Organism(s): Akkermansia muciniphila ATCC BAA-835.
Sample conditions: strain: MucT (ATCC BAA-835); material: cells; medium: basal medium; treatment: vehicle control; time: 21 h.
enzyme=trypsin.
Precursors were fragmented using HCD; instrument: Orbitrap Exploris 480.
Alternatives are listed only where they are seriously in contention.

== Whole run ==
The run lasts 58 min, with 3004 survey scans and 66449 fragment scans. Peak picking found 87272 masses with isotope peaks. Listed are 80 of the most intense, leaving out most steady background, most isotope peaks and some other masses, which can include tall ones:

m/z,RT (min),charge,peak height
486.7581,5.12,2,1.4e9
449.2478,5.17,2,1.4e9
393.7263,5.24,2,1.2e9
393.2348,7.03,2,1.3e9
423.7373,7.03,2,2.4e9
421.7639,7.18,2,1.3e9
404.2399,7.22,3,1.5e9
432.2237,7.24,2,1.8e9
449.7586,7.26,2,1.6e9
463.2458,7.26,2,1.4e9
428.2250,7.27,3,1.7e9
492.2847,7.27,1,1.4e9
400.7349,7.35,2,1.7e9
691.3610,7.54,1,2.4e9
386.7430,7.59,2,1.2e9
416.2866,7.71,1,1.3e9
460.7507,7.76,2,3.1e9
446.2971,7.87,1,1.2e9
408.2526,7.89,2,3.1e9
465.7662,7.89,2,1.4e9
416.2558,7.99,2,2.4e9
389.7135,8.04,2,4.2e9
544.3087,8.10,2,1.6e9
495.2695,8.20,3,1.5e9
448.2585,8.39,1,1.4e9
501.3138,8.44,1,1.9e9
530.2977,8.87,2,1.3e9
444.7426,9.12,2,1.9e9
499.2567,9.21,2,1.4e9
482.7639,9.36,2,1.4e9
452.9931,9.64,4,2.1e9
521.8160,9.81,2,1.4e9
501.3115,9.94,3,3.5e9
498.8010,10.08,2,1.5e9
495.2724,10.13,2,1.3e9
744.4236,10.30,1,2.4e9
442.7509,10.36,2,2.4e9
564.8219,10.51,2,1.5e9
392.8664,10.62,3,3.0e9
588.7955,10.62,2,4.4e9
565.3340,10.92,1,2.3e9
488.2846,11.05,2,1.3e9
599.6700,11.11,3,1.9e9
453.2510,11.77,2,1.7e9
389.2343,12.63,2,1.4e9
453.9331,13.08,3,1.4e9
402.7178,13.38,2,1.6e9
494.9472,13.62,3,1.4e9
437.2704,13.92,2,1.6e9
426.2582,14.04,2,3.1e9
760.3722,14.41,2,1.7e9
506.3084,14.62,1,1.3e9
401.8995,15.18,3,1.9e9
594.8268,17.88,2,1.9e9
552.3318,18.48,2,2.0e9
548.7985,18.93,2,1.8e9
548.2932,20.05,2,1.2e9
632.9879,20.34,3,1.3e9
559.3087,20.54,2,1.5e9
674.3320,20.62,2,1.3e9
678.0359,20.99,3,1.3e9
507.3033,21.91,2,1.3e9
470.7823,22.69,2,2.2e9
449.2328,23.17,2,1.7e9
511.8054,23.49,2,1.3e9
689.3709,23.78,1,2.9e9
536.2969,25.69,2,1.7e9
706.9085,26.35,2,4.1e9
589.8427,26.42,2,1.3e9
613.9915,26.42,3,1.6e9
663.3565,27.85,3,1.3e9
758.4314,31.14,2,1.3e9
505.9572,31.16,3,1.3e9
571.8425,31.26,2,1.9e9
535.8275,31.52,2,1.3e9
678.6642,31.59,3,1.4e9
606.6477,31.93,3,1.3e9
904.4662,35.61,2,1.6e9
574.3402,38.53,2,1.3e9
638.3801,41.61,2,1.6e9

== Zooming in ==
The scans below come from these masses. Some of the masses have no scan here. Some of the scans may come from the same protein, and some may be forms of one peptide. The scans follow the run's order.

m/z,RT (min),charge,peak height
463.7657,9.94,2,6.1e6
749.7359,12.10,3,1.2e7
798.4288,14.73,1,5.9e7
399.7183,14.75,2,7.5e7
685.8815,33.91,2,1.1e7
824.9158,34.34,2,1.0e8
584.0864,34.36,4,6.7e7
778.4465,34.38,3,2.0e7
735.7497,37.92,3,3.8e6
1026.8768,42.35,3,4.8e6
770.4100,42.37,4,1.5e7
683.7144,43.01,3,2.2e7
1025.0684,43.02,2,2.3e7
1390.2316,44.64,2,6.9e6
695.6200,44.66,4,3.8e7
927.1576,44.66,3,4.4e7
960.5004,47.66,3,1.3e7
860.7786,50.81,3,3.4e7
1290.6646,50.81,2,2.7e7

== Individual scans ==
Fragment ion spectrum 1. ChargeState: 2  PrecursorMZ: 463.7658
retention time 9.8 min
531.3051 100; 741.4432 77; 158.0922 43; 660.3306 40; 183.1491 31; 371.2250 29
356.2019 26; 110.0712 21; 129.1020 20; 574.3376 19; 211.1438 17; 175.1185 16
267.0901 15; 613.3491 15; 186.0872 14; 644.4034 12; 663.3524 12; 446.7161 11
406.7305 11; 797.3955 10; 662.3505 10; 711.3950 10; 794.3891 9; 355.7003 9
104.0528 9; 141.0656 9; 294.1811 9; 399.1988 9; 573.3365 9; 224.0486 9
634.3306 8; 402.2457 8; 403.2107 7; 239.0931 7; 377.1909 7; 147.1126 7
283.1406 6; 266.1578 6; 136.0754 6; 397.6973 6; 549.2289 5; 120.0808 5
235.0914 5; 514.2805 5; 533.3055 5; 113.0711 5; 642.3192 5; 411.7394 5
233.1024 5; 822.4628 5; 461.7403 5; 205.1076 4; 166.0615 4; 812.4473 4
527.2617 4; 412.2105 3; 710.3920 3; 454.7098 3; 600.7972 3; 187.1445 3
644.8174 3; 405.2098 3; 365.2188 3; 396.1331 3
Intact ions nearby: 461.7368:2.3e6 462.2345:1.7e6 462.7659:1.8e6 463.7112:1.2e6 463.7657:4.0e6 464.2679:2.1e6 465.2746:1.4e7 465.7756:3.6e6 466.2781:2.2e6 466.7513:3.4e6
Best match: NAPLPMRK
Confidence in the match: 0.95
Source protein: Transcription termination/antitermination protein NusG (nusG, B2UQY7)
Annotation:
mz,ion
531.31,y4
741.44,y6
158.09,a2
371.23,y6(2+)
129.10,y1-18
186.09,b2
104.05,immonium M
147.11,y1
283.14,b3
266.16,y4(2+)
514.28,y4-17

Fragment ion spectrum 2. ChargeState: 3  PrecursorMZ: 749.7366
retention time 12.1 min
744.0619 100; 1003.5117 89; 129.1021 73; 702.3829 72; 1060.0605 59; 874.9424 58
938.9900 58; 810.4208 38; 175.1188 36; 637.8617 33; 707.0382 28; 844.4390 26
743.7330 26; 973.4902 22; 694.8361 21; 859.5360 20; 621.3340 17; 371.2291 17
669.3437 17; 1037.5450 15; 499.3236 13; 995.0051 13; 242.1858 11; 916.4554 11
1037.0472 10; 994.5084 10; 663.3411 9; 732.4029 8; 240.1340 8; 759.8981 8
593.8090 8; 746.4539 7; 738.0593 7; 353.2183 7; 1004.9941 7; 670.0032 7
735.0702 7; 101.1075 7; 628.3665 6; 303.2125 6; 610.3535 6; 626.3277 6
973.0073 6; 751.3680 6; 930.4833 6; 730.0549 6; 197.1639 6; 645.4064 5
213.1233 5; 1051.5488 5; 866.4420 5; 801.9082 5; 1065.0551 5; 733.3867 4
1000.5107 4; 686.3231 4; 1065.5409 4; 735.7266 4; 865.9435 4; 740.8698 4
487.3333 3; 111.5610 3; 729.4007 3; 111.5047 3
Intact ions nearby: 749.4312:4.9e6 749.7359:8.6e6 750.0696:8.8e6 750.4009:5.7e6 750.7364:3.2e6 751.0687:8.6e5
Best match: unknown

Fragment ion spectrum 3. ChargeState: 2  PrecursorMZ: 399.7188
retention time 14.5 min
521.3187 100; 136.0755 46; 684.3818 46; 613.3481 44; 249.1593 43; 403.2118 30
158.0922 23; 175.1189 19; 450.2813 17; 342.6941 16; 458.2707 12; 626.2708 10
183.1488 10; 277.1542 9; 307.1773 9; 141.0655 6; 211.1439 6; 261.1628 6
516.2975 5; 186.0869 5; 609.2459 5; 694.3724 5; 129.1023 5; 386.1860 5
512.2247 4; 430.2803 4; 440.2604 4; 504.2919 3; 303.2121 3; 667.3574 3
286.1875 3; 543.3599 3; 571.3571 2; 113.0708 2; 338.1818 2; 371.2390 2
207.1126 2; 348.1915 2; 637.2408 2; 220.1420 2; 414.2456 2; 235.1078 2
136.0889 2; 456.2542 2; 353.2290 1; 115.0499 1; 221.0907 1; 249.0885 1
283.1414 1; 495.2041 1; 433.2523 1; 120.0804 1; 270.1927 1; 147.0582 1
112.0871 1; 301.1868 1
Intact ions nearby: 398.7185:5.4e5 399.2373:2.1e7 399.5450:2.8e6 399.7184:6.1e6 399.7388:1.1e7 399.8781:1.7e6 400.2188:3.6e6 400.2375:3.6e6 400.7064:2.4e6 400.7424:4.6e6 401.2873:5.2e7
Compared with scan 1, this peptide measures about 128.09 Da lighter. Recurring here: that scan's b2 and b3. Moved by the same mass, divided by the ion's charge: scan 1's y4 to 403.21 (y3 here), y6 to 613.35 (y5 here), y6(2+) to 307.18 (y5(2+) here).
Best match: NAPLPMR
Confidence in the match: 0.99
Source protein: Transcription termination/antitermination protein NusG (nusG, B2UQY7)
Annotation:
mz,ion
684.38,y6
613.35,y5
403.21,y3
158.09,a2
175.12,y1
342.69,y6(2+)
307.18,y5(2+)
516.30,y4
186.09,b2
386.19,y3-17
667.36,y6-17
283.14,b3
112.09,immonium R-17

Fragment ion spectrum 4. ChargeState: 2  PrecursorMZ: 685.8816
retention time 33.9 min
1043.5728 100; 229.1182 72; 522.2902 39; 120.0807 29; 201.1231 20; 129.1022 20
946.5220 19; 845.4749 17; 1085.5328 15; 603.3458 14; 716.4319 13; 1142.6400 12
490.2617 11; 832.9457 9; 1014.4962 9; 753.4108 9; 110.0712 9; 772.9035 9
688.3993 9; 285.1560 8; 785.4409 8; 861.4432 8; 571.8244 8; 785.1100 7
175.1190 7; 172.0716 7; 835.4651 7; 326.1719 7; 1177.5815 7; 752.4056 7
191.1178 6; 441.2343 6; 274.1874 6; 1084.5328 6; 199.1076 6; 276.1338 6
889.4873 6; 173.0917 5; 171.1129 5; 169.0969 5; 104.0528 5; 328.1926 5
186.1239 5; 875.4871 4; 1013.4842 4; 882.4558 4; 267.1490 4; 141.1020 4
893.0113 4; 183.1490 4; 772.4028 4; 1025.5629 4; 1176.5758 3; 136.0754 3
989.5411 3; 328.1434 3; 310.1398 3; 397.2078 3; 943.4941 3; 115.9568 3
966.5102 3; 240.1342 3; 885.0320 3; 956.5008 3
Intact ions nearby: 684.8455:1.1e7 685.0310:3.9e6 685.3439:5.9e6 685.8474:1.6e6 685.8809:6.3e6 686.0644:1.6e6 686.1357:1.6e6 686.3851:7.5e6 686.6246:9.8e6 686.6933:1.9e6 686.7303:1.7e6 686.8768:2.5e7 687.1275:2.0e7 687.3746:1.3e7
Best match: VEVPTELISEVR
Confidence in the match: 0.99
Source protein: Transcription termination/antitermination protein NusG (nusG, B2UQY7)
Annotation:
mz,ion
1043.57,y9
229.12,b2
522.29,y9(2+)
201.12,a2
946.52,y8
845.47,y7
603.35,y5
716.43,y6
1142.64,y10
490.26,y4
571.82,y10(2+)
175.12,y1
326.17,int EVP
441.23,int PTEL
274.19,y2
199.11,int PT
171.11,int PT-28
1025.56,y9-18

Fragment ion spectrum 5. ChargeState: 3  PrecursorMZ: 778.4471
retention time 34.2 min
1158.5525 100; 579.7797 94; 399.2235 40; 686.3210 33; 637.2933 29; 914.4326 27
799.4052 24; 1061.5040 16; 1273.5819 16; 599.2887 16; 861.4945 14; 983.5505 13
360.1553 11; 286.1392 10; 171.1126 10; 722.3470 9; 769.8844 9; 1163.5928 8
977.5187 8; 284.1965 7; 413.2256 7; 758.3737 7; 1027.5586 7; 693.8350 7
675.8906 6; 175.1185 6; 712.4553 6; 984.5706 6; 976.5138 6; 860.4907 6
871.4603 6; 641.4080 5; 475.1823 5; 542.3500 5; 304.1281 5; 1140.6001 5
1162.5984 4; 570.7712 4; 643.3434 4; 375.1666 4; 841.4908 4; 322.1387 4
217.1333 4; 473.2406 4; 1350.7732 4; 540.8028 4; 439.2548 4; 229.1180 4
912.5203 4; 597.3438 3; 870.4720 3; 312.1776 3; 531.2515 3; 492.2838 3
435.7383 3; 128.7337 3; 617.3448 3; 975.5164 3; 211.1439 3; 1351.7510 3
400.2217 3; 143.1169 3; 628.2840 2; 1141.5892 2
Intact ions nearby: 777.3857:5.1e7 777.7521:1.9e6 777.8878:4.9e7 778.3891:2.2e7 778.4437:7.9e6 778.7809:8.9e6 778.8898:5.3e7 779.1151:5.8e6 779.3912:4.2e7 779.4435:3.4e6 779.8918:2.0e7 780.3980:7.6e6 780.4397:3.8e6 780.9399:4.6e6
Best match: KREVEDLLPLLDAEAVAARPK
Confidence in the match: 0.90
Source protein: Transcription termination/antitermination protein NusG (nusG, B2UQY7)
Annotation:
mz,ion
983.55,b8
1027.56,y10
675.89,y13(2+)
712.46,y7
641.41,y6
542.35,y5
841.49,y8
1350.77,y13
540.80,b9(2+)
912.52,y9
597.34,b10(2+)
870.47,b7
492.28,b8(2+)
435.74,b7(2+)
Another precursor seems to contribute: LGLDPFDLSGETHR/2 at m/z 778.89, with b2 171.11, y1 175.12, b3 284.20, y2 312.18, b4 399.22, y3 413.23, y5 599.29, b6 643.34, y6 686.32, b7 758.37, y7 799.41, b8 871.46, y8 914.43, y9 1061.50, y10 1158.55, y11 1273.58

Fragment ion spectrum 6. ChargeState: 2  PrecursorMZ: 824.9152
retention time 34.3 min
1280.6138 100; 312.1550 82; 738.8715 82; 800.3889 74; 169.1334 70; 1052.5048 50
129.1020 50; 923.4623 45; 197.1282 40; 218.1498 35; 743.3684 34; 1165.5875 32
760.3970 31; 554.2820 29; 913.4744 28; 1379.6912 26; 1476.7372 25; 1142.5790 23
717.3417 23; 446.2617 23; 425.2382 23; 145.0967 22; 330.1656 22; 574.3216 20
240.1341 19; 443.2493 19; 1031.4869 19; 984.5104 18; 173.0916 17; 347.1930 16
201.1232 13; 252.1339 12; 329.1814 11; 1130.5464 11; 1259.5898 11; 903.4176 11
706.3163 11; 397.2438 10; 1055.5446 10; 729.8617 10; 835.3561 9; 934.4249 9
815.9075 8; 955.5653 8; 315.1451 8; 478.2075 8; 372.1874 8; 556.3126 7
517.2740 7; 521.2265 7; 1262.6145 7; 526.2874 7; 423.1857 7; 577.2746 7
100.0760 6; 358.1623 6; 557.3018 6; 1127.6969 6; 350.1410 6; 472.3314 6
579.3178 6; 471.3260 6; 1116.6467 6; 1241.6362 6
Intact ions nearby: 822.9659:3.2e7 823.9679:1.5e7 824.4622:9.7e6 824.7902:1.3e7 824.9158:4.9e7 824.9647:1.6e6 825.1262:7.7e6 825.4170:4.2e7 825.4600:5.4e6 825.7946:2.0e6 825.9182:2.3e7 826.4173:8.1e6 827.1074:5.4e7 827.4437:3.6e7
Best match: ATPVDLEYWQVEKA
Confidence in the match: 0.99
Source protein: Transcription termination/antitermination protein NusG (nusG, B2UQY7)
Annotation:
mz,ion
1280.61,y10
312.16,int PVD
738.87,y12(2+)
169.13,int PV-28
1052.50,y8
923.46,y7
197.13,int PV
218.15,y2
743.37,y6-17
1165.59,y9
760.40,y6
554.28,int PVDLE
1379.69,y11
1476.74,y12
717.34,int PVDLEY
446.26,y4
425.24,int PVDL
145.10,a2
330.17,y3-17
574.32,y5
173.09,b2
347.19,y3
201.12,y2-17
252.13,b3-18
329.18,y3-18
729.86,y12-18(2+)
815.91,precursor-18(2+)
315.15,int WQ
478.21,int YWQ
556.31,y5-18
521.23,int DLEY
1262.61,y10-18
577.27,int YWQV
358.16,int DLE
579.32,b6-18
Another precursor seems to contribute: LSELLGKDVKFVSAAIGPEAEAAR/3 at m/z 824.46, with b4 443.25, y5 517.27, y8 800.39, y9 913.47, y10 984.51, y11 1055.54, y12 1142.58

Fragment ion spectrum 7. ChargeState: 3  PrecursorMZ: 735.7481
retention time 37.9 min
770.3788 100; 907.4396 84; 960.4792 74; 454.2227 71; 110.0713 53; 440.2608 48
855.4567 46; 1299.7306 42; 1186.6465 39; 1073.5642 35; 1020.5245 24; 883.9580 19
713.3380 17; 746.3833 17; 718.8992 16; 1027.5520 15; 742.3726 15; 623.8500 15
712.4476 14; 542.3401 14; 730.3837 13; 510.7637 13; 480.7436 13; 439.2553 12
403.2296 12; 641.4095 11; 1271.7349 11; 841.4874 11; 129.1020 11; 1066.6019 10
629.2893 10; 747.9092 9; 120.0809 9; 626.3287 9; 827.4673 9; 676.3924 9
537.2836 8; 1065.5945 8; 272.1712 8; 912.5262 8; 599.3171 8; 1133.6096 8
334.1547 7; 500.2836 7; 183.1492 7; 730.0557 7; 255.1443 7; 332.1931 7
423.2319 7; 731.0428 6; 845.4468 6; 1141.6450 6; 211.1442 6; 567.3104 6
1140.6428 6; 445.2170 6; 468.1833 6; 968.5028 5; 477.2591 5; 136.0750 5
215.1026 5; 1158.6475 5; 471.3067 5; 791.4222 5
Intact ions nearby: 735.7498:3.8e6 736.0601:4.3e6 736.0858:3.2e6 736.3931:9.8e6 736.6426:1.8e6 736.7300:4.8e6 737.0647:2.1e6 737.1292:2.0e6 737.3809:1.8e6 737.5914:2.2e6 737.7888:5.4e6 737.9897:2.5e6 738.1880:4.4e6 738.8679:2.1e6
Against scan 5, this peptide measures about 128.10 Da lighter. Shared peaks include that scan's y5, y6, y7, y8, y9 and y10. Moved by the same mass: that scan's b7 to 742.37 (b6 here), b8 to 855.46 (b7 here).
Best match: REVEDLLPLLDAEAVAARPK
Confidence in the match: 0.90
Source protein: Transcription termination/antitermination protein NusG (nusG, B2UQY7)
Annotation:
mz,ion
855.46,b7
1027.55,y10
742.37,b6
712.45,y7
542.34,y5
641.41,y6
841.49,y8
129.10,y1-18
1066.60,b9 iso1
629.29,b5
827.47,a7
1065.59,b9
912.53,y9
1141.65,y11 iso1
1140.64,y11
471.31,y4

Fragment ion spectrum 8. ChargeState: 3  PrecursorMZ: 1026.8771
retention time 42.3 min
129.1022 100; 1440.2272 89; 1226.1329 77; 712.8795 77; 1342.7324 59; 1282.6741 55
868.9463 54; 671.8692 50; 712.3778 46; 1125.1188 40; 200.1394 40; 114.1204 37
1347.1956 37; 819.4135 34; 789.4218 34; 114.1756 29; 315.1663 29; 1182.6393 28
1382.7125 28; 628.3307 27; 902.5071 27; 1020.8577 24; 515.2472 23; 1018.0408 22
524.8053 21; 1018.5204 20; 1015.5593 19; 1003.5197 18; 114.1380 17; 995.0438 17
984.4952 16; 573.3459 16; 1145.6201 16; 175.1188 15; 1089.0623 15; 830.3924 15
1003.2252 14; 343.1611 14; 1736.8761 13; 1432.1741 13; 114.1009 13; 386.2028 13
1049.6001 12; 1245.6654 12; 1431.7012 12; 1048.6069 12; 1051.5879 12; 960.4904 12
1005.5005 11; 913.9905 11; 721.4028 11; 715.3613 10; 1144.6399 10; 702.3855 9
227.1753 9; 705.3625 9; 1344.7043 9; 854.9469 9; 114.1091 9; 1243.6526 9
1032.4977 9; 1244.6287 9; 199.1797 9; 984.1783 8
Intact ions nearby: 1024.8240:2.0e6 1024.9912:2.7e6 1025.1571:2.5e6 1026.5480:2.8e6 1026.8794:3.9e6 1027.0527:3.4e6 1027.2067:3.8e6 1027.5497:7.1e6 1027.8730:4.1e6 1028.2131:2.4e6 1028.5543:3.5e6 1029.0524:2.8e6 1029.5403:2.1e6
Best match: AKDAELSDFIYRVEVPTELISEVRNGK
Confidence in the match: 0.99
Source protein: Transcription termination/antitermination protein NusG (nusG, B2UQY7)
Annotation:
mz,ion
129.10,y1-18
1440.23,y25(2+)
1226.13,y21(2+)
1342.73,y12
1282.67,y22(2+)
868.95,b15(2+)
671.87,y12(2+)
1125.12,y19(2+)
200.14,b2
1347.20,y23(2+)
819.41,b14(2+)
789.42,y7
315.17,b3
1182.64,y20(2+)
1382.71,y24(2+)
628.33,b6
902.51,y8
1020.86,precursor-18(3+)
515.25,b5
995.04,y17(2+)
573.35,y5
1089.06,b19(2+)
830.39,b8
1736.88,b15
386.20,b4
1245.67,y11
1051.59,y18(2+)
721.40,y13(2+)
715.36,b7
1144.64,y10
702.39,y6
227.18,int LI
705.36,b12(2+)
1244.63,b22-18(2+)
199.18,int LI-28

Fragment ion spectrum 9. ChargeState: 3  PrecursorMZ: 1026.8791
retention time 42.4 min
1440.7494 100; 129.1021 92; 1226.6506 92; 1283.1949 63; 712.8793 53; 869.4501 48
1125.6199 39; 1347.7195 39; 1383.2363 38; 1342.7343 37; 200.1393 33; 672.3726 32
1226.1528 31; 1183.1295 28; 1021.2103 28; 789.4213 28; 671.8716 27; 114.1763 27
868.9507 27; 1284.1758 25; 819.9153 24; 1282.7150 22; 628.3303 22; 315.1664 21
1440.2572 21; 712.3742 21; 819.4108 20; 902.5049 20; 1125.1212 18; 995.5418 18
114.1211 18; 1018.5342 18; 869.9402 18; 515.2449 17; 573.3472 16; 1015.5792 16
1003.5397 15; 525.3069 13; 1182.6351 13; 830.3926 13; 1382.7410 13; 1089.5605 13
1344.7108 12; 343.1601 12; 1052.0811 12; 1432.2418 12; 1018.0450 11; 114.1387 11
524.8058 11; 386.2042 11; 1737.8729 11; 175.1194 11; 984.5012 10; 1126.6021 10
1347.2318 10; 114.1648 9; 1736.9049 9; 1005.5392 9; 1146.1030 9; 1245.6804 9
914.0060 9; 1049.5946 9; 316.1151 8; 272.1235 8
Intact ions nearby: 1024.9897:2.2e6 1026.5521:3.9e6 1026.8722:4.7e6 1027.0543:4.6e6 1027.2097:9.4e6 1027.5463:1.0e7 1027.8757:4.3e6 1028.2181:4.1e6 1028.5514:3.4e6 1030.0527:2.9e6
Same precursor as scan 8 and at about the same time. Shared peaks include that scan's y11, y12, y12(2+), y19(2+), y20(2+), y21(2+), y24(2+) and y25(2+).
Best match: AKDAELSDFIYRVEVPTELISEVRNGK
Confidence in the match: 0.99
Source protein: Transcription termination/antitermination protein NusG (nusG, B2UQY7)
Annotation:
mz,ion
129.10,y1-18
869.45,b15(2+) iso1
1125.62,y19(2+) iso1
1383.24,y24(2+) iso1
1342.73,y12
200.14,b2
672.37,y12(2+) iso1
1226.15,y21(2+)
1183.13,y20(2+) iso1
1021.21,precursor-17(3+)
789.42,y7
671.87,y12(2+)
868.95,b15(2+)
819.92,b14(2+) iso1
628.33,b6
315.17,b3
1440.26,y25(2+)
819.41,b14(2+)
902.50,y8
1125.12,y19(2+)
515.24,b5
573.35,y5
1015.58,y9
1182.64,y20(2+)
830.39,b8
1382.74,y24(2+)
386.20,b4
1347.23,y23(2+)
1736.90,b15
1245.68,y11
316.12,int DAE

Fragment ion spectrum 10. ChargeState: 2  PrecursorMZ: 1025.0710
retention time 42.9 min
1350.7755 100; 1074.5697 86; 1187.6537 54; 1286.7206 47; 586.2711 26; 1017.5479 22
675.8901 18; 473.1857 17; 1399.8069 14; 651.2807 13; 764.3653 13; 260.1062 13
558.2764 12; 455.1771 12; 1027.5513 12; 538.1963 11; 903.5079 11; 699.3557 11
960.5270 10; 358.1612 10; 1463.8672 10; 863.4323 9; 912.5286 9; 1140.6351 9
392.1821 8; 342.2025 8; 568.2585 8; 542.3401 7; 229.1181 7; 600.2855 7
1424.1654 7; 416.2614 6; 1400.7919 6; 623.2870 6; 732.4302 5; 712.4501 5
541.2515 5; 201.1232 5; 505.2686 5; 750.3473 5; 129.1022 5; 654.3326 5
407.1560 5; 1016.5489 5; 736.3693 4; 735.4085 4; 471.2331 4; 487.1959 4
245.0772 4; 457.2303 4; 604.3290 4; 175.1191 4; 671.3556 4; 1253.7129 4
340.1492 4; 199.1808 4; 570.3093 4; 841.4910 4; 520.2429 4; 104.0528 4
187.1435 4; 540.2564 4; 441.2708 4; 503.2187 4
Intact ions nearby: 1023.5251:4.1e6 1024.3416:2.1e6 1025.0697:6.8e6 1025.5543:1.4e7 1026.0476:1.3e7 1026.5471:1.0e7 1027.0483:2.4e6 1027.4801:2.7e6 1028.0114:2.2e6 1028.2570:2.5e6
Compared with scan 7, this peptide measures about 156.10 Da lighter. The peaks in common include scan 7's y5, y7, y8, y9, y10 and y11. Moved by the same mass: that scan's b5 to 473.19 (b4 here), b6 to 586.27 (b5 here), b7 to 699.36 (b6 here).
Best match: EVEDLLPLLDAEAVAARPK
Confidence in the match: 0.99
Source protein: Transcription termination/antitermination protein NusG (nusG, B2UQY7)
Annotation:
mz,ion
1350.78,y13
586.27,b5
675.89,y13(2+)
473.19,b4
558.28,a5
455.18,b4-18
1027.55,y10
699.36,b6
358.16,b3
1463.87,y14
912.53,y9
1140.64,y11
342.20,int DLL
568.26,b5-18
542.34,y5
229.12,b2
732.43,y14(2+)
712.45,y7
201.12,a2
505.27,y10-18(2+)
129.10,y1-18
1016.55,precursor-17(2+)
245.08,int ED
457.23,int VEDL
671.36,a6
1253.71,y12
340.15,b3-18
841.49,y8
Another precursor seems to contribute: MQYDLIVIGGGPAGYVGAIR/2 at m/z 1025.54, with y1 175.12, b2 260.11, y4 416.26, b4 538.20, b5 651.28, b6 764.37, b7 863.43, y9 903.51, y10 960.53, y11 1017.55, y12 1074.57, y13 1187.65, y14 1286.72, y15 1399.81

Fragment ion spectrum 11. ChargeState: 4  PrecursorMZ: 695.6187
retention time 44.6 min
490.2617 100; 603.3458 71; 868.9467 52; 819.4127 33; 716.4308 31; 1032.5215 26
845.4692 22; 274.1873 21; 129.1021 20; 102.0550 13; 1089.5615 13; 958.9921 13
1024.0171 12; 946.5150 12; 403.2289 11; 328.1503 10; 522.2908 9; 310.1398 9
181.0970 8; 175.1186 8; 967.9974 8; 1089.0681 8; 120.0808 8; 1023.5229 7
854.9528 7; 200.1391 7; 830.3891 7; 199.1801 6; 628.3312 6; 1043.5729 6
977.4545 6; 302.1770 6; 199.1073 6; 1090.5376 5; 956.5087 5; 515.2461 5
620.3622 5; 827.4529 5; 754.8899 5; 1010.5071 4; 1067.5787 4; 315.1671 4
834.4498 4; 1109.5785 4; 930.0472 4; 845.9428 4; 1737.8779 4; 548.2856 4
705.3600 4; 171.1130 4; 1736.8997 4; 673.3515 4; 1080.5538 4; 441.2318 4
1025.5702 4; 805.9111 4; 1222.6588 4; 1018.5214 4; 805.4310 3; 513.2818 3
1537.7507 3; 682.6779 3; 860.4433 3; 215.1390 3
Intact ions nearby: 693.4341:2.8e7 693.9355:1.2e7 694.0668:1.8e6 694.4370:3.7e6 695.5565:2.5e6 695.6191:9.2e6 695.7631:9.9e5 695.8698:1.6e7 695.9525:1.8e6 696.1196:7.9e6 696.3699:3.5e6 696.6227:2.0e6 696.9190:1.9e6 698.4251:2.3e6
Compared with scan 8, this peptide measures about 299.16 Da lighter. Shared peaks include that scan's b5, b6, b8, b12(2+), b14(2+), b15, b15(2+) and b19(2+). Shifted by that mass: scan 8's y5 to 274.19 (y2 here), y6 to 403.23 (y3 here), y7 to 490.26 (y4 here), y8 to 603.35 (y5 here), y10 to 845.47 (y7 here).
Best match: AKDAELSDFIYRVEVPTELISEVR
Confidence in the match: 0.98
Source protein: Transcription termination/antitermination protein NusG (nusG, B2UQY7)
Annotation:
mz,ion
490.26,y4
603.35,y5
868.95,b15(2+)
819.41,b14(2+)
716.43,y6
1032.52,b18(2+)
845.47,y7
274.19,y2
102.06,immonium E
1089.56,b19(2+) iso1
958.99,b17-18(2+)
946.52,y8
403.23,y3
328.15,int PTE
522.29,y9(2+)
310.14,int PTE-18
181.10,int PT-18
175.12,y1
968.00,b17(2+)
1089.07,b19(2+)
120.08,immonium F
200.14,b2
830.39,b8
628.33,b6
1043.57,y9
977.45,b9
302.18,y5(2+)
199.11,int PT
1090.54,b10
515.25,b5
754.89,b13(2+)
315.17,b3
548.29,int YRVE
705.36,b12(2+)
171.11,int PT-28
1736.90,b15
1080.55,b19-17(2+)
441.23,int PTEL
1025.57,y9-18
513.28,y9-18(2+)

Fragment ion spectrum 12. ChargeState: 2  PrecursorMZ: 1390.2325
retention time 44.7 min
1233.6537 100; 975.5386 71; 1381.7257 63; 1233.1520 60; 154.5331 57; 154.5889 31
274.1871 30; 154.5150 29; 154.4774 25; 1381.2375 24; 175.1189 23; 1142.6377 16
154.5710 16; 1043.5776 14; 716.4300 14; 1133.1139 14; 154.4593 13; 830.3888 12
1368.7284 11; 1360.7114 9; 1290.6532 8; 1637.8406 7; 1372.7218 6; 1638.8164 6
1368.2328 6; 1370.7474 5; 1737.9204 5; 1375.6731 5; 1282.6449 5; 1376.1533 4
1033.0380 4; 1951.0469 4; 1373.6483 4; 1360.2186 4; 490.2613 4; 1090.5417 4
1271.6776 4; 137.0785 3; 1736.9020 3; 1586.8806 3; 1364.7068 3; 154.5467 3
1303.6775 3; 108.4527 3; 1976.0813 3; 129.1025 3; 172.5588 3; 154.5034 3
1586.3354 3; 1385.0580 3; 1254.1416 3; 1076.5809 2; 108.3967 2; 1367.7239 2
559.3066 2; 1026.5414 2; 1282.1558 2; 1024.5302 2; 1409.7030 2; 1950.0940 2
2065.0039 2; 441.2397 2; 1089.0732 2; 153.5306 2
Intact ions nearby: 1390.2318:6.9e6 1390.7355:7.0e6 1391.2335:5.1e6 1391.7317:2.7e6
Same neutral mass as scan 11, at another charge and at about the same time. Recurring here: that scan's b10, b15, b19(2+), y1, y2, y4, y6 and y9.
Best match: AKDAELSDFIYRVEVPTELISEVR
Confidence in the match: 0.99
Source protein: Transcription termination/antitermination protein NusG (nusG, B2UQY7)
Annotation:
mz,ion
1233.65,y21(2+) iso1
975.54,y16(2+)
1381.73,precursor-17(2+)
1233.15,y21(2+)
274.19,y2
1381.24,precursor-18(2+)
175.12,y1
1142.64,y10
1043.58,y9
716.43,y6
1133.11,y19(2+)
830.39,b8
1290.65,y22(2+)
1637.84,b14
1370.75,y12
1033.04,y17(2+)
490.26,y4
1090.54,b10
1271.68,y11
1736.90,b15
1076.58,y18(2+)
1026.54,y9-17
1282.16,y22-17(2+)
1024.53,y17-17(2+)
1409.70,b12
1950.09,y16
1089.07,b19(2+)

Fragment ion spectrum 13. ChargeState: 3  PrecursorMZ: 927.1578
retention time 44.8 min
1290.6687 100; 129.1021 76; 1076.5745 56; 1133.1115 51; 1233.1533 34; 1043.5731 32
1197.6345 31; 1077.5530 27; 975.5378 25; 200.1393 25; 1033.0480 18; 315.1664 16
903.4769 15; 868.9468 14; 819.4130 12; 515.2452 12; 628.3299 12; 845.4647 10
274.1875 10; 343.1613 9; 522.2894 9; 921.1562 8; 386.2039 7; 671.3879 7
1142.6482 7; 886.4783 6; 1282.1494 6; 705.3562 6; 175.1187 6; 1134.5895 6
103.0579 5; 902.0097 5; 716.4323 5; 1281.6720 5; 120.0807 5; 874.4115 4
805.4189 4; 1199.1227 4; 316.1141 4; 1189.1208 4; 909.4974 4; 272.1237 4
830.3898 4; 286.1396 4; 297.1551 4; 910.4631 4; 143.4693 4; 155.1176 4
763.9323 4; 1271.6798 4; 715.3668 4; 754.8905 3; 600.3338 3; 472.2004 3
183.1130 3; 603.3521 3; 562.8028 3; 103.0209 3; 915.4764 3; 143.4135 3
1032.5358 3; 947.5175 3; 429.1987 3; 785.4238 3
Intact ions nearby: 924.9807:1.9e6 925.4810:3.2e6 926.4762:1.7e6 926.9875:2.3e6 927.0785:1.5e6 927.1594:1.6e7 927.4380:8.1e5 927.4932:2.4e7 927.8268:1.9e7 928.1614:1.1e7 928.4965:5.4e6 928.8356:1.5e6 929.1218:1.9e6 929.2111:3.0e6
The same neutral mass as scan 12, in a different charge state and at about the same time. The peaks in common include that scan's y10, y11, y16(2+), y17(2+), y18(2+), y19(2+), y21(2+) and y22(2+).
Best match: AKDAELSDFIYRVEVPTELISEVR
Confidence in the match: 0.99
Source protein: Transcription termination/antitermination protein NusG (nusG, B2UQY7)
Annotation:
mz,ion
1290.67,y22(2+)
1076.57,y18(2+)
1133.11,y19(2+)
1233.15,y21(2+)
1043.57,y9
1197.63,y20(2+)
975.54,y16(2+)
200.14,b2
1033.05,y17(2+)
315.17,b3
903.48,y23(3+)
868.95,b15(2+)
819.41,b14(2+)
515.25,b5
628.33,b6
845.46,y7
274.19,y2
522.29,y9(2+)
921.16,precursor-18(3+)
386.20,b4
1142.65,y10
1282.15,y22-17(2+)
705.36,b12(2+)
175.12,y1
902.01,y15(2+)
716.43,y6
1281.67,y22-18(2+)
120.08,immonium F
316.11,int DAE
1189.12,b21(2+)
830.39,b8
297.16,b3-18
763.93,y13(2+)
1271.68,y11
715.37,b7
754.89,b13(2+)
600.33,a6
183.11,b2-17
603.35,y5
429.20,int DAEL
Another precursor seems to contribute: DVALGPEQFVLHRVPGLFSVDGQENLTNPAGLTGR/4 at m/z 926.74, with b3 286.14, y7 671.39, y8 785.42, y9 886.48

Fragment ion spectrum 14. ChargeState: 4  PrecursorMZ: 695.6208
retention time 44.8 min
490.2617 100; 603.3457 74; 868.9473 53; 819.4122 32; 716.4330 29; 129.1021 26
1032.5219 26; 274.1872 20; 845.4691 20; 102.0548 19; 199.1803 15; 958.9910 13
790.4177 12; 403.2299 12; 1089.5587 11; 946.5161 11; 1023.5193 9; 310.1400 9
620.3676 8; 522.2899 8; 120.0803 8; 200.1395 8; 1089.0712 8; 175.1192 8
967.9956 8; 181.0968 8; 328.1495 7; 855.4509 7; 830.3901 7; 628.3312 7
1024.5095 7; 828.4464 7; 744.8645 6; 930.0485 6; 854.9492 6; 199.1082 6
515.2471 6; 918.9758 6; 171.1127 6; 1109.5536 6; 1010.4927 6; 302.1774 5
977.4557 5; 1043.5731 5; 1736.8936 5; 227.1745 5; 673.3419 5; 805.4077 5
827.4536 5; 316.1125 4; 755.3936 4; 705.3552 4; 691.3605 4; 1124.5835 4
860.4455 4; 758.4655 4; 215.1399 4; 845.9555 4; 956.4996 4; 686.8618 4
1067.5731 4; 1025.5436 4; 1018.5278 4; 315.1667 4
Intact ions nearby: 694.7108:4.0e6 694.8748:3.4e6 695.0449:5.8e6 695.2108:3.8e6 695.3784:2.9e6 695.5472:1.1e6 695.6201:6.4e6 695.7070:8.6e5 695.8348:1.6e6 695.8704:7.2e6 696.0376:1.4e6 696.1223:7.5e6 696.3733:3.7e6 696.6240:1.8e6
Same neutral mass as scan 13, in a different charge state and at about the same time. The peaks in common include scan 13's b15(2+), y1, y2, y5, y6, y7, y9 and y9(2+).
Best match: AKDAELSDFIYRVEVPTELISEVR
Confidence in the match: 0.99
Source protein: Transcription termination/antitermination protein NusG (nusG, B2UQY7)
Annotation:
mz,ion
490.26,y4
603.35,y5
868.95,b15(2+)
819.41,b14(2+)
716.43,y6
1032.52,b18(2+)
274.19,y2
845.47,y7
102.05,immonium E
199.18,int LI-28
958.99,b17-18(2+)
403.23,y3
946.52,y8
1023.52,b18-18(2+)
310.14,int PTE-18
522.29,y9(2+)
120.08,immonium F
200.14,b2
175.12,y1
968.00,b17(2+)
181.10,int PT-18
328.15,int PTE
830.39,b8
628.33,b6
828.45,y7-17
199.11,int PT
515.25,b5
171.11,int PT-28
302.18,y5(2+)
977.46,b9
1043.57,y9
1736.89,b15
227.17,int LI
316.11,int DAE
705.36,b12(2+)
691.36,precursor-17(4+)
1067.57,y18-18(2+)
315.17,b3

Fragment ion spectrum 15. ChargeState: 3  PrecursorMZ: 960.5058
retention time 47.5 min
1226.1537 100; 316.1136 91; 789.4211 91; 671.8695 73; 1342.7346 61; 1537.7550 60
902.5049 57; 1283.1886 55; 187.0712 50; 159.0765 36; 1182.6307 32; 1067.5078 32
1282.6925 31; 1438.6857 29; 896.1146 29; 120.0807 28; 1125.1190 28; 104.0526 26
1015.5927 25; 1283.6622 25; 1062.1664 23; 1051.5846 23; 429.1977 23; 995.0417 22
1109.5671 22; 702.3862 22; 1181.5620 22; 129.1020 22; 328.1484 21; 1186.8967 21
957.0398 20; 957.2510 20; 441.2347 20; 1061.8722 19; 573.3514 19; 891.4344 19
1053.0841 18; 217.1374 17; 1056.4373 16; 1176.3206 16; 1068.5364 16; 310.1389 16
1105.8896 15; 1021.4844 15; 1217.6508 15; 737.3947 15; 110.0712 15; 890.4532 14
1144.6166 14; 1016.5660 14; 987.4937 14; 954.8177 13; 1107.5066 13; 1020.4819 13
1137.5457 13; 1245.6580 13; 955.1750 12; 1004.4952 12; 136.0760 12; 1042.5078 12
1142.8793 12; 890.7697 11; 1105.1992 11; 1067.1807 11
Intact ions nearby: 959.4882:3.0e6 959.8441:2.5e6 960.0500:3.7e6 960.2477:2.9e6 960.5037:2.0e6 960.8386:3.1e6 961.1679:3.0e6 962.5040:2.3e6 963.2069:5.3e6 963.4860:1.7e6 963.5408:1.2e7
Compared with scan 8, the neutral mass is about 199.11 Da lighter. Recurring here: scan 8's y12, y12(2+), y17(2+), y18(2+), y19(2+), y20(2+), y21(2+) and y22(2+). Shifted by that mass: scan 8's b15 to 1537.76 (b13 here).
Best match: DAELSDFIYRVEVPTELISEVRNGK
Confidence in the match: 0.90
Source protein: Transcription termination/antitermination protein NusG (nusG, B2UQY7)
Annotation:
mz,ion
1226.15,y21(2+)
316.11,b3
789.42,y7
671.87,y12(2+)
1342.73,y12
1537.76,b13
902.50,y8
1283.19,y22(2+) iso1
187.07,b2
159.08,a2
1182.63,y20(2+)
1282.69,y22(2+)
1438.69,b12
120.08,immonium F
1125.12,y19(2+)
1015.59,y9
1051.58,y18(2+)
429.20,b4
995.04,y17(2+)
702.39,y6
129.10,y1-18
328.15,int PTE
441.23,int PTEL
573.35,y5
310.14,int PTE-18
954.82,precursor-17(3+)
136.08,immonium Y

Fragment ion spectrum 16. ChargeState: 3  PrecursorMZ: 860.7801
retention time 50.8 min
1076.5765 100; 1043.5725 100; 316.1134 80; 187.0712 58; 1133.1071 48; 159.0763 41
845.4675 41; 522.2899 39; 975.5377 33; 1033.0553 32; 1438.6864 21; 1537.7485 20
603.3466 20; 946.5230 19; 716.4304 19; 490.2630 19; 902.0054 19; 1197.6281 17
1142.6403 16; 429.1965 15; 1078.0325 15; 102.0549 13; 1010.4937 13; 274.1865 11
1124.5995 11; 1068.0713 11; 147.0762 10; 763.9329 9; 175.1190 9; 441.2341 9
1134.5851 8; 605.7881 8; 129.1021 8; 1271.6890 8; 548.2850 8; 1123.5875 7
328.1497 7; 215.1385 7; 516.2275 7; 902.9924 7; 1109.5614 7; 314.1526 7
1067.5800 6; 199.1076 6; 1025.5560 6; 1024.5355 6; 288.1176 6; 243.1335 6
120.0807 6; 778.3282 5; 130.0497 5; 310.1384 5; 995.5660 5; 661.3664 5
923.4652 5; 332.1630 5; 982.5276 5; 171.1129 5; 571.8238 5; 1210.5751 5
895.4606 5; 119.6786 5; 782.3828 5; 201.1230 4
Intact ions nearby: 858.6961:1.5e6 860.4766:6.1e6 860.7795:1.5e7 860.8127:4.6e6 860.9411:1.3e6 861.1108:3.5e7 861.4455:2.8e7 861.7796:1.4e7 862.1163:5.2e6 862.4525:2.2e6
Relative to scan 11, the neutral mass is about 199.13 Da lighter. The peaks in common include that scan's y2, y4, y5, y6, y7, y8, y9 and y9(2+). Shifted by that mass, divided by the ion's charge: that scan's b5 to 316.11 (b3 here), b6 to 429.20 (b4 here), b9 to 778.33 (b7 here), b12(2+) to 605.79 (b10(2+) here), b15 to 1537.75 (b13 here).
Best match: DAELSDFIYRVEVPTELISEVR
Confidence in the match: 0.99
Source protein: Transcription termination/antitermination protein NusG (nusG, B2UQY7)
Annotation:
mz,ion
1076.58,y18(2+)
1043.57,y9
316.11,b3
187.07,b2
1133.11,y19(2+)
159.08,a2
845.47,y7
522.29,y9(2+)
975.54,y16(2+)
1033.06,y17(2+)
1438.69,b12
1537.75,b13
603.35,y5
946.52,y8
716.43,y6
490.26,y4
902.01,y15(2+)
1197.63,y20(2+)
1142.64,y10
429.20,b4
102.05,immonium E
274.19,y2
1124.60,y19-17(2+)
763.93,y13(2+)
175.12,y1
441.23,int PTEL
605.79,b10(2+)
1271.69,y11
548.29,int YRVE
328.15,int PTE
215.14,int EL-28
516.23,b5
199.11,int PT
1025.56,y9-18
1024.54,y17-17(2+)
288.12,a3
243.13,int EL
120.08,immonium F
778.33,b7
310.14,int PTE-18
171.11,int PT-28
571.82,y10(2+)
1210.58,b10
201.12,int LS

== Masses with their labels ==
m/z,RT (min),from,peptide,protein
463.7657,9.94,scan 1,NAPLPMRK,nusG
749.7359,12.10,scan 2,unknown,-
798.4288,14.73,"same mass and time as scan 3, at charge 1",NAPLPMR,nusG
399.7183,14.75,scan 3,NAPLPMR,nusG
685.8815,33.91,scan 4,VEVPTELISEVR,nusG
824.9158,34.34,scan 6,ATPVDLEYWQVEKA,nusG
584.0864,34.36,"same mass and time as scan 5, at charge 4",KREVEDLLPLLDAEAVAARPK,nusG
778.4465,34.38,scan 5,KREVEDLLPLLDAEAVAARPK,nusG
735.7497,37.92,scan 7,REVEDLLPLLDAEAVAARPK,nusG
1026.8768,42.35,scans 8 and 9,AKDAELSDFIYRVEVPTELISEVRNGK,nusG
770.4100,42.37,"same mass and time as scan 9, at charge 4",AKDAELSDFIYRVEVPTELISEVRNGK,nusG
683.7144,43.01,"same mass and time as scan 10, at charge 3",EVEDLLPLLDAEAVAARPK,nusG
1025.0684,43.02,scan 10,EVEDLLPLLDAEAVAARPK,nusG
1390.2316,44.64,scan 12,AKDAELSDFIYRVEVPTELISEVR,nusG
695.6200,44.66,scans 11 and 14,AKDAELSDFIYRVEVPTELISEVR,nusG
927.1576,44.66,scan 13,AKDAELSDFIYRVEVPTELISEVR,nusG
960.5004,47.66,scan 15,DAELSDFIYRVEVPTELISEVRNGK,nusG
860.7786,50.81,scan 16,DAELSDFIYRVEVPTELISEVR,nusG
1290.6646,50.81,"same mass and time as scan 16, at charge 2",DAELSDFIYRVEVPTELISEVR,nusG

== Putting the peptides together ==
- Scans 1, 3, 4, 5, 6, 7, 8, 9, 10, 11, 12, 13, 14, 15 and 16: 11 peptides of Transcription termination/antitermination protein NusG (nusG, B2UQY7). These scans cover residues 32-58, 106-133 and 176-189 of its 189 residues.